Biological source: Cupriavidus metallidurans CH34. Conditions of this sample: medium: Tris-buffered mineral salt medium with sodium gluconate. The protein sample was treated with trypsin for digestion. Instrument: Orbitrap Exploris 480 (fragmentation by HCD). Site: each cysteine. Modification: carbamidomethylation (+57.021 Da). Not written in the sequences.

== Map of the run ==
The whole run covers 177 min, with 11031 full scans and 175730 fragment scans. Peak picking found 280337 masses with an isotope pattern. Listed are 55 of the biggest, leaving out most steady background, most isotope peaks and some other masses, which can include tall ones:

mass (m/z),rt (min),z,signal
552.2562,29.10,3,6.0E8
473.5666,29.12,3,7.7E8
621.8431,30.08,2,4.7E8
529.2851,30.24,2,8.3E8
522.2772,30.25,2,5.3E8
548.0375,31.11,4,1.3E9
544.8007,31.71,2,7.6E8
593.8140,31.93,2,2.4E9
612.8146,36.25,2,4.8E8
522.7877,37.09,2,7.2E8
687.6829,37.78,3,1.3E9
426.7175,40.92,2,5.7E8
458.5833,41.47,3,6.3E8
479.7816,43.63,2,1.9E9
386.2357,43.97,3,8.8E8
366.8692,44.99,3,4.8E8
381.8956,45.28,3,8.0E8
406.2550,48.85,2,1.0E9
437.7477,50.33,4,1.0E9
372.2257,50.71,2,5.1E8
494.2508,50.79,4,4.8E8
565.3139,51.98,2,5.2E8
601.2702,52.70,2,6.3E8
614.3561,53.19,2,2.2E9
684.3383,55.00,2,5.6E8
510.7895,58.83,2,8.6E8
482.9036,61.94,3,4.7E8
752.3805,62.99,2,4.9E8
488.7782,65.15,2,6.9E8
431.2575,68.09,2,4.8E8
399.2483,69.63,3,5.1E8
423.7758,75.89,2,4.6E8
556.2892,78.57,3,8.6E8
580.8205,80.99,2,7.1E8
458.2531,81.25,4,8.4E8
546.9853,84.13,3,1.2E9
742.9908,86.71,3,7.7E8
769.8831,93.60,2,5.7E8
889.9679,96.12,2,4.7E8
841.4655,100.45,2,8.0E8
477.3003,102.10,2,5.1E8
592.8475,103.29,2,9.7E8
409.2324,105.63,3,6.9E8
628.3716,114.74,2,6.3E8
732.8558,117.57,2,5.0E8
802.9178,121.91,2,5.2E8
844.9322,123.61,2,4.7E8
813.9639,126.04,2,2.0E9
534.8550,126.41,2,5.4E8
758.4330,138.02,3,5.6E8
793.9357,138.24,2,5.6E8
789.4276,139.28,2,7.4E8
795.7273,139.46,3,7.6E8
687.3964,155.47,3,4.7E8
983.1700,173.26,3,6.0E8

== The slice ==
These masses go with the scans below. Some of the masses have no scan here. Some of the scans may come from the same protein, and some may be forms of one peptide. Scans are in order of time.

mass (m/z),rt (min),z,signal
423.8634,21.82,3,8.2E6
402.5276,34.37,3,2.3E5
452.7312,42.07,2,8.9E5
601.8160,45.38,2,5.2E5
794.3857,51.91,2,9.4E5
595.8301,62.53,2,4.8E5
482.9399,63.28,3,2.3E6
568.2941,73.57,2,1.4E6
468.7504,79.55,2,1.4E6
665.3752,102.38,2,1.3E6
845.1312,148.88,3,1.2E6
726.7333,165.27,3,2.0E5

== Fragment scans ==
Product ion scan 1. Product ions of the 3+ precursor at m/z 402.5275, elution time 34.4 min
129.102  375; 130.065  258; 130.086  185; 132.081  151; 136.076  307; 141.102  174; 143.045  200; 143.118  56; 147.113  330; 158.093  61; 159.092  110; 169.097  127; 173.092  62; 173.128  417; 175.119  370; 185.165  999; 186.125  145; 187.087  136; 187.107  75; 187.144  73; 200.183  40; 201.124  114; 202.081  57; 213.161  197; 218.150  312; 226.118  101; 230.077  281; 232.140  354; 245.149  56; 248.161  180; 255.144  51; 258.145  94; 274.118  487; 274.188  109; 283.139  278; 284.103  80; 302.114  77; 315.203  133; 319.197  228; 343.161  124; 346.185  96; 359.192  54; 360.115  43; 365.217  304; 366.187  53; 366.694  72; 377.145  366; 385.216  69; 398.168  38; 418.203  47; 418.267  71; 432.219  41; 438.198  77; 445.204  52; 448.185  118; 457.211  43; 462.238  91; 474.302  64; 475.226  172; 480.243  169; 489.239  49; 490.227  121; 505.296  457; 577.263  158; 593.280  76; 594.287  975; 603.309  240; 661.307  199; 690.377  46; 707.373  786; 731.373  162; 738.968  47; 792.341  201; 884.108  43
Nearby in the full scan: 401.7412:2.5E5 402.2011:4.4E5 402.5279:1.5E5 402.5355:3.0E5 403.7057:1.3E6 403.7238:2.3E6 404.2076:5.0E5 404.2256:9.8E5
Match: no peptide assigned

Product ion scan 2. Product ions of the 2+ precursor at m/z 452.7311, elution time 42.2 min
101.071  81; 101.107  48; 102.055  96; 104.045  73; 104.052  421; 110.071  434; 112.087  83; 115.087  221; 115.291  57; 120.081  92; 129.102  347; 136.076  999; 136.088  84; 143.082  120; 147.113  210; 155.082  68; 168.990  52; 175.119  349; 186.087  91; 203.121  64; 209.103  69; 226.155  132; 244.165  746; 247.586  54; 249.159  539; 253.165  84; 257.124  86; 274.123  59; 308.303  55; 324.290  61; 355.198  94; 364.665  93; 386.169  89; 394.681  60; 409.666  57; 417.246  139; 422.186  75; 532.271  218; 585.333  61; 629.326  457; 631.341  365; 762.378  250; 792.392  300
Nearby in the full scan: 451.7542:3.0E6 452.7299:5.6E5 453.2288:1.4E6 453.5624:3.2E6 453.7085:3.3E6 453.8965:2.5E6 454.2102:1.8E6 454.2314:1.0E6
Match: AAMVDLER (near certain, 99%)
Labelled peaks:
ion	m/z
imm. M	104.05
y5	631.34
y1	175.12
y6	762.38
a2	115.09
y4	532.27
y3	417.25
b2	143.08
imm. E	102.06
imm. R-NH3	112.09
b3	274.12

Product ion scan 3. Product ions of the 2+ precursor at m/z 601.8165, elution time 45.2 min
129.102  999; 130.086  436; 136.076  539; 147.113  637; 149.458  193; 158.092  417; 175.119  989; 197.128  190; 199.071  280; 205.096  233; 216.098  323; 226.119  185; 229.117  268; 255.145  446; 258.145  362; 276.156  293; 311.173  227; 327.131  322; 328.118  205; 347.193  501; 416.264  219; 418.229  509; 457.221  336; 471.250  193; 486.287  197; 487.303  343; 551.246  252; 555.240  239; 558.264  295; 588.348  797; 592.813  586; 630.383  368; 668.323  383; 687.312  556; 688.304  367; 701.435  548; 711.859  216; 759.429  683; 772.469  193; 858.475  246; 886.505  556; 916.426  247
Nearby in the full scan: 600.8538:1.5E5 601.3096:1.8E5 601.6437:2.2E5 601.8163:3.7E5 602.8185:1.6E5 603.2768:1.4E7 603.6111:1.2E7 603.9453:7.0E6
Match: QSEVELVAAEK (near certain, 99%)
Labelled peaks:
ion	m/z
y1-H2O	129.10
y7	759.43
y1	147.11
parent-H2O++	592.81
y4	418.23
y3	347.19
y1-NH3	130.09
b6-H2O	668.32
y6	630.38
y2-H2O	258.15
b2	216.10
b3-H2O	327.13
y2	276.16
b2-NH3	199.07
b5-H2O	555.24
b3-NH3	328.12
Likely co-fragmented peptide: RQGDTETQNALTAQLR, charge 3, m/z 601.31; its peaks: y1 175.12, y3 416.26, y4 487.30, b5 558.26, y5 588.35, y6 701.44, y7 772.47, y8 886.51

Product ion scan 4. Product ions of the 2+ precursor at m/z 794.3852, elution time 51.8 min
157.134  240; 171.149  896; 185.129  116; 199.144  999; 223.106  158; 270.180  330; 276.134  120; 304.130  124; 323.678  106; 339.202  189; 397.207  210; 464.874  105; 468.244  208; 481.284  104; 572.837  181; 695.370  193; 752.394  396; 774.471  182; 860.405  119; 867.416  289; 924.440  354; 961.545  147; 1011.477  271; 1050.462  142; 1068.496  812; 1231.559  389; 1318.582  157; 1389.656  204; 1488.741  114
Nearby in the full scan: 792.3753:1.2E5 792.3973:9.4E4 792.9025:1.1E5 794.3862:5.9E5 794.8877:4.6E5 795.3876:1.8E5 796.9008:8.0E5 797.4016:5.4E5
Match: VVASYGSGN[+0.9840]GGGLASYK (near certain, 99%)
Labelled peaks:
ion	m/z
b2	199.14
a2	171.15
y12	1068.50
y8	752.39
y13	1231.56
y10	924.44
b3	270.18
y9	867.42
y11	1011.48
int. LA-CO	157.13
y3	397.21
y4	468.24
y7	695.37
b4-H2O	339.20
y14	1318.58
int. LA	185.13

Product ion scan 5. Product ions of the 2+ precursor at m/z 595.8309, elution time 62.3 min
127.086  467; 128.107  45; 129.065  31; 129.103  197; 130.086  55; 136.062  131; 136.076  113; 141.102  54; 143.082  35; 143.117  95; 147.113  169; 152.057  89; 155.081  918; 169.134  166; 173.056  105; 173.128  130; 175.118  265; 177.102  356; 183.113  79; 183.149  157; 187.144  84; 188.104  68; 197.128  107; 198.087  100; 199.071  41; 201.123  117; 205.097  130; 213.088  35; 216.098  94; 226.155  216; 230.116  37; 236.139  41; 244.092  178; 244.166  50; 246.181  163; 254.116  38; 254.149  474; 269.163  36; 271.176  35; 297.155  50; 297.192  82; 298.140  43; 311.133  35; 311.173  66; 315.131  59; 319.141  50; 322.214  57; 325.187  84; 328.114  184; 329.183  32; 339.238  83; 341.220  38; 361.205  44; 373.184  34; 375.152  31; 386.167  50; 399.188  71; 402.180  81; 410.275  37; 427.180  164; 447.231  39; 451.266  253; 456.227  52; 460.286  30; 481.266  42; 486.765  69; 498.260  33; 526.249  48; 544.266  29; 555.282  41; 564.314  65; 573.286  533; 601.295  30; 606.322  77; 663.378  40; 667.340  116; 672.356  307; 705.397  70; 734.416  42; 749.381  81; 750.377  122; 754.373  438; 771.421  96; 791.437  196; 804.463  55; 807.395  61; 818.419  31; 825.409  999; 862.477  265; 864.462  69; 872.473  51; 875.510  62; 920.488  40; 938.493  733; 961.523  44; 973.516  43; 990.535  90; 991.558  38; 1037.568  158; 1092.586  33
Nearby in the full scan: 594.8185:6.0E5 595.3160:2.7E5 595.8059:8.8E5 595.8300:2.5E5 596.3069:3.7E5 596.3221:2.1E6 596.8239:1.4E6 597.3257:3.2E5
Match: VTQAGAVFLER (very likely, 90%)
Labelled peaks:
ion	m/z
y1	175.12
y8	862.48
y7	791.44
a2	173.13
b2	201.12
y9	990.54
b2-H2O	183.11
y9-H2O++	486.77
b3-H2O	311.17
y4	564.31
y9-NH3	973.52
y6	734.42
y5	663.38
b3	329.18
Likely co-fragmented peptide: GFNTVVPDDVK, charge 2, m/z 595.81; its peaks: y1 147.11, b2 205.10, y2 246.18, b3 319.14, y3 361.21, y5 573.29, y6 672.36, y7 771.42, y8 872.47

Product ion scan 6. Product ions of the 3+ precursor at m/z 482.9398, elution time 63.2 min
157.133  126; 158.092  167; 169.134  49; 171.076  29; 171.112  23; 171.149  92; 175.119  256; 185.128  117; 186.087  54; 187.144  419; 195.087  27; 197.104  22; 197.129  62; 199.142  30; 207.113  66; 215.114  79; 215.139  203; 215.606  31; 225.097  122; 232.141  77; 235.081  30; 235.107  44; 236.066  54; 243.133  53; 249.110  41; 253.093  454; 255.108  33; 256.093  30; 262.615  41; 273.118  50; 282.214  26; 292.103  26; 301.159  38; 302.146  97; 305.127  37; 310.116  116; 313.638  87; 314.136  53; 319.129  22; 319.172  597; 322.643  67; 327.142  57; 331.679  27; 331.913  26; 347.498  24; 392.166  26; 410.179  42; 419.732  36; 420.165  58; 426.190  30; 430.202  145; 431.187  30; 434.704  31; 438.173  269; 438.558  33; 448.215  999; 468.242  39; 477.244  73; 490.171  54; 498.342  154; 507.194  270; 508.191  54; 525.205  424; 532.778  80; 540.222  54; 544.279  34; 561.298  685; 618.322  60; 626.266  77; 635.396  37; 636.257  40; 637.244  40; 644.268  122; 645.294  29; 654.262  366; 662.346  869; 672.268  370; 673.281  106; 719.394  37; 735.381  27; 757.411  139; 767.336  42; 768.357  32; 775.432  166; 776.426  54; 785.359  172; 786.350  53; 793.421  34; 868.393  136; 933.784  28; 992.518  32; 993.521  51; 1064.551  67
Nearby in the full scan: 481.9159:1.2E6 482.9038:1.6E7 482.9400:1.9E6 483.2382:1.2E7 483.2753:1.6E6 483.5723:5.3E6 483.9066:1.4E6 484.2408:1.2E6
Match: LAVVADENHPLLR (toss-up, 55%)
Labelled peaks:
ion	m/z
y1	175.12
y1-NH3	158.09
y4	498.34
a2	157.13
b2	185.13
y9++	532.78
y9	1064.55
y8	993.52
y5	635.40
Likely co-fragmented peptide: DHGQSFLTLESGR, charge 3, m/z 482.90; its peaks: y2 232.14, b2 253.09, b3 310.12, y3 319.17, b4 438.17, y4 448.22, b5 525.21, y5 561.30, y6 662.35, y7 775.43, b7 785.36

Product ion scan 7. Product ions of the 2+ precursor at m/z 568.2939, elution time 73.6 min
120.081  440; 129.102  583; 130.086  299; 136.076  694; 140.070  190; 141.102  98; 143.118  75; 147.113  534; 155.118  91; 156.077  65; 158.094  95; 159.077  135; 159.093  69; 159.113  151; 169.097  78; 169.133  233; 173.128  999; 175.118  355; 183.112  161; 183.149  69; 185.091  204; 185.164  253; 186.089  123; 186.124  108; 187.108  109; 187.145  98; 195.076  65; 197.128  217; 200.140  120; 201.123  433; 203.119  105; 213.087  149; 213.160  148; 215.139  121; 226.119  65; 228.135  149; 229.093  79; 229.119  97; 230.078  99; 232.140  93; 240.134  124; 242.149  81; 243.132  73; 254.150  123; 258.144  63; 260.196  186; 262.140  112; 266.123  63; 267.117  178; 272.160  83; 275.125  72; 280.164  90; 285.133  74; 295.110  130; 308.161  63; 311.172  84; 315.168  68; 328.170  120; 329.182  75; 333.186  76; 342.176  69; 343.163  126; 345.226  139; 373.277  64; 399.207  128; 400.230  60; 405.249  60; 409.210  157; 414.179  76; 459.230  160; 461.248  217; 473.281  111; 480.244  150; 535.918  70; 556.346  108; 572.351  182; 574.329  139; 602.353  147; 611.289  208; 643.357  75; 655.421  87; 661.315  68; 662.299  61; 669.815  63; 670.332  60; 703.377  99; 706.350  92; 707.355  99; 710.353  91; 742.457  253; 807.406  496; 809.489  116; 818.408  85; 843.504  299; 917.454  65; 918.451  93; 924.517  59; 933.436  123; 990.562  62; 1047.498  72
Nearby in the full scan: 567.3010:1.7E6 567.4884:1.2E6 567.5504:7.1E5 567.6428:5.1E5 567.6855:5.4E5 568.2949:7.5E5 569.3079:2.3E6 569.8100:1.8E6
Match: SLQPVMAFDK (near certain, 99%)
Labelled peaks:
ion	m/z
a2	173.13
y1-H2O	129.10
y1	147.11
y7	807.41
imm. F	120.08
b2	201.12
y1-NH3	130.09
y5	611.29
b2-H2O	183.11
y8-H2O++	459.23
y3	409.21
y4	480.24
int. PVMA	399.21
int. PVM	328.17
y2	262.14
y6	710.35
b3-H2O	311.17
b3	329.18
y8-H2O	917.45

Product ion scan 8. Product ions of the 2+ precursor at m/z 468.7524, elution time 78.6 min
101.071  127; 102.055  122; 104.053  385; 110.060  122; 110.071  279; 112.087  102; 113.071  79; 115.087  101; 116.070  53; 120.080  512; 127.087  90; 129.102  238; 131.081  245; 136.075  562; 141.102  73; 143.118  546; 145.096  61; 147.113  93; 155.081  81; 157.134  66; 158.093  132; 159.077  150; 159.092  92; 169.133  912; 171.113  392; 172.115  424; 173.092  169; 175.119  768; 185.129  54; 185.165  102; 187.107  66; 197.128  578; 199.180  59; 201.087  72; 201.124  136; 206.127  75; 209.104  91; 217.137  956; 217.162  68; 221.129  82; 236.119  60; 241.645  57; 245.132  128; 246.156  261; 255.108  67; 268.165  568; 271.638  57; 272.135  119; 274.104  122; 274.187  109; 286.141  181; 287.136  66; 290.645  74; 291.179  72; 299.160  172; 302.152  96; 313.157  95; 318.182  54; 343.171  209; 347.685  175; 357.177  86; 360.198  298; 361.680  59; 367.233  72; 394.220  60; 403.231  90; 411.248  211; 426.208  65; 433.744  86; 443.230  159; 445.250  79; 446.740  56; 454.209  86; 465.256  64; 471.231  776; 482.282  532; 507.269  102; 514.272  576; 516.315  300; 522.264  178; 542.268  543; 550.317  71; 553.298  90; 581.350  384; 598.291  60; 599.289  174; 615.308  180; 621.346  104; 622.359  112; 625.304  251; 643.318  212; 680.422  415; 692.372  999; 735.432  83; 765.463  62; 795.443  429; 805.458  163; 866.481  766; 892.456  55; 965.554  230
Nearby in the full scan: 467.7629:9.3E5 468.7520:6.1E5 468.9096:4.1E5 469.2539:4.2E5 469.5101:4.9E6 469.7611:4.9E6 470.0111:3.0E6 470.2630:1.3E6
Match: MIGIFEAR (likely, 80%)
Labelled peaks:
ion	m/z
y6	692.37
a2	217.14
y1	175.12
imm. F	120.08
imm. M	104.05
y2	246.16
y4	522.26
y7	805.46
y1-NH3	158.09
b2	245.13
imm. E	102.06
imm. R-NH3	112.09
b3	302.15
y7++	403.23
y5++	318.18
Likely co-fragmented peptide: RDAQATPVAVADVVAHVR, charge 4, m/z 469.51; its peaks: b2 272.14, y2 274.19, b3 343.17, y3 411.25, b4 471.23, y4 482.28, b5 542.27, y5 581.35, b6 643.32, y6 680.42, y7 795.44, y8 866.48, y9 965.55

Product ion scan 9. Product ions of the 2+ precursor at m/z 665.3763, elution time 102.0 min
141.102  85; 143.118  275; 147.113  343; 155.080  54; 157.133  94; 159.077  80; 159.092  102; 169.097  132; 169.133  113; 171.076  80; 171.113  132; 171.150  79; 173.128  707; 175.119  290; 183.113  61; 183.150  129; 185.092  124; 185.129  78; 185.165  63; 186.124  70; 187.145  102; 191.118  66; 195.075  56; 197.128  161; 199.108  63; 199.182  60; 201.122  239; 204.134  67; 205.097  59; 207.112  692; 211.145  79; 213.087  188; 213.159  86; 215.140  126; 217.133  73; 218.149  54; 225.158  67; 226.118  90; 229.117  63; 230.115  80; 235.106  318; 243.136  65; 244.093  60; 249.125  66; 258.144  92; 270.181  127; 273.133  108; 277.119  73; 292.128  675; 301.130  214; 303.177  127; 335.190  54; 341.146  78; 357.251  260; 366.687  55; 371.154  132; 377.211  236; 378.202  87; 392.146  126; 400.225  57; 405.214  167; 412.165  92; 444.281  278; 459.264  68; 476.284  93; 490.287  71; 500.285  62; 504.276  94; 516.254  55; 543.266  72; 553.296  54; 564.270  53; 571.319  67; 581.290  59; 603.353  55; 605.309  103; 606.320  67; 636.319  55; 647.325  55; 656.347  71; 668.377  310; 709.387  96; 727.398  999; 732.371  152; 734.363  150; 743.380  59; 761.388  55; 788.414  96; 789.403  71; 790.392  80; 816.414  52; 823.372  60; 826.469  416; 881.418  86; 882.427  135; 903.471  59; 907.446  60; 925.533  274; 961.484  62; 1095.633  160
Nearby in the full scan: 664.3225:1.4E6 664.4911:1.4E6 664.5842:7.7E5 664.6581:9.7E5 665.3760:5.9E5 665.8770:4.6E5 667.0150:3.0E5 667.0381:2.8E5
Match: no confident match

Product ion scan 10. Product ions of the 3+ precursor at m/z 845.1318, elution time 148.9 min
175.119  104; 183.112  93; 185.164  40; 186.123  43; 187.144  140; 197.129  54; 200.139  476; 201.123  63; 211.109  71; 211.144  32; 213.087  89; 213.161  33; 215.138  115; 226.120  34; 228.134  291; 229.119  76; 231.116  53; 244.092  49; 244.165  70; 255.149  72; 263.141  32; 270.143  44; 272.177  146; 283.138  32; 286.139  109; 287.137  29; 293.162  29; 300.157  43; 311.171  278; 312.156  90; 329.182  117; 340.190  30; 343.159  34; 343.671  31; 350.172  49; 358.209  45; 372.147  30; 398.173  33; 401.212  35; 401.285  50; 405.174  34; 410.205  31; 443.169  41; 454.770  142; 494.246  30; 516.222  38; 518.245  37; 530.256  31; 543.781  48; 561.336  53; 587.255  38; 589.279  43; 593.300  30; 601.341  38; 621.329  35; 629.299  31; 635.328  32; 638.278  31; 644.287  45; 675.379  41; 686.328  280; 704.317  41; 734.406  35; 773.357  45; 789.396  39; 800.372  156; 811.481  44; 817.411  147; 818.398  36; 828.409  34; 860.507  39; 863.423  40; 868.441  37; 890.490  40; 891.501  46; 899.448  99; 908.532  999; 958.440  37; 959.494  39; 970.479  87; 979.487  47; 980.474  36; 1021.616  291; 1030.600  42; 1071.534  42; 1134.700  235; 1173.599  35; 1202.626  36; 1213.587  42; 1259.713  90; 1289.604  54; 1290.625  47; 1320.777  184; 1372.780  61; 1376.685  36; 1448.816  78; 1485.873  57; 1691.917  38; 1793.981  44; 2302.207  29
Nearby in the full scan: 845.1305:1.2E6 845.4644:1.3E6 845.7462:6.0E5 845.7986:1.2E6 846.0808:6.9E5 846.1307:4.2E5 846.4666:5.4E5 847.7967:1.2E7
Match: NLTLADLTDQQWLLPSSHVLIR (near certain, 99%)
Labelled peaks:
ion	m/z
y8	908.53
a2	200.14
b2	228.13
y9	1021.62
b3-H2O	311.17
y10	1134.70
y11	1320.78
y8++	454.77
int. LT-CO	187.14
b3	329.18
int. LT	215.14
y1	175.12
b3-NH3	312.16
int. DL	229.12
b2-NH3	211.11
int. DL-CO	201.12
int. LT-H2O	197.13
y3	401.29
int. DQ	244.09
y8-NH3	891.50
y7	811.48
int. LAD	300.16
int. VL-CO	185.16
y14	1691.92
int. VL	213.16
int. LP	211.14
Likely co-fragmented peptide: AAPDGYTIGISTVSTMAVNPACNPK, charge 3, m/z 845.75; its peaks: y2 244.17, y3 358.21, y5 589.28, y6 686.33, y7 800.37, y9 970.48, y12 1289.60

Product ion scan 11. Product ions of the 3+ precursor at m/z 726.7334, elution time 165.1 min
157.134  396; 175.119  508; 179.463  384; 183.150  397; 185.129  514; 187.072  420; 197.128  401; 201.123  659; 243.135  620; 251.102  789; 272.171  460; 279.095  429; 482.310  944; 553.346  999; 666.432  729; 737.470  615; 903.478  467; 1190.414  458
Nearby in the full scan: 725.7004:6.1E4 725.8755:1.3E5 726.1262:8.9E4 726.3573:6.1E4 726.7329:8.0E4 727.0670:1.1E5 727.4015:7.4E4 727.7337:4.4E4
Match: ELMDLLQAGELDLAIAPLPR (very likely, 90%)
Labelled peaks:
ion	m/z
y5	553.35
y4	482.31
y6	666.43
b2	243.14
y7	737.47
int. LA	185.13
y1	175.12
y2	272.17
int. GE	187.07
int. LA-CO	157.13

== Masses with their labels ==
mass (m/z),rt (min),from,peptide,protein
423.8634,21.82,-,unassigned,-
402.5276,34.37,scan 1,unassigned,-
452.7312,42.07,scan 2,AAMVDLER,Lysozyme inhibitor LprI-like N-terminal domain-containing protein (Q1LFG4)
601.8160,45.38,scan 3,QSEVELVAAEK,Lysozyme inhibitor LprI-like N-terminal domain-containing protein (Q1LFG4)
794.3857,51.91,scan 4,VVASYGSGN[+0.9840]GGGLASYK,Lysozyme inhibitor LprI-like N-terminal domain-containing protein (Q1LFG4)
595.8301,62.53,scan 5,VTQAGAVFLER,"Transcriptional regulator, LysR family (Q1LCY2)"
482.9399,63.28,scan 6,LAVVADENHPLLR (uncertain),"Transcriptional regulator, LysR family (Q1LCY2), if the peptide is right"
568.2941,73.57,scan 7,SLQPVMAFDK,Lysozyme inhibitor LprI-like N-terminal domain-containing protein (Q1LFG4)
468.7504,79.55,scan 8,MIGIFEAR (uncertain),"Transcriptional regulator, LysR family (Q1LCY2), if the peptide is right"
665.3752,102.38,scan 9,unassigned,-
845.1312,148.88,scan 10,NLTLADLTDQQWLLPSSHVLIR,"Transcriptional regulator, LysR family (Q1LCY2)"
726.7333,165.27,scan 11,ELMDLLQAGELDLAIAPLPR,"Transcriptional regulator, LysR family (Q1LCY2)"

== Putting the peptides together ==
- Scans 2, 3, 4 and 7: 4 peptides of Lysozyme inhibitor LprI-like N-terminal domain-containing protein (Rmet_4245, Q1LFG4). These scans cover residues 55-65, 69-76, 83-92 and 108-124 of its 144 residues.
- Scans 5, 10 and 11: 3 peptides of Transcriptional regulator, LysR family (Rmet_5135, Q1LCY2). These scans cover residues 57-67, 131-150 and 181-202 of its 296 residues. Scans 6 and 8 may belong here too.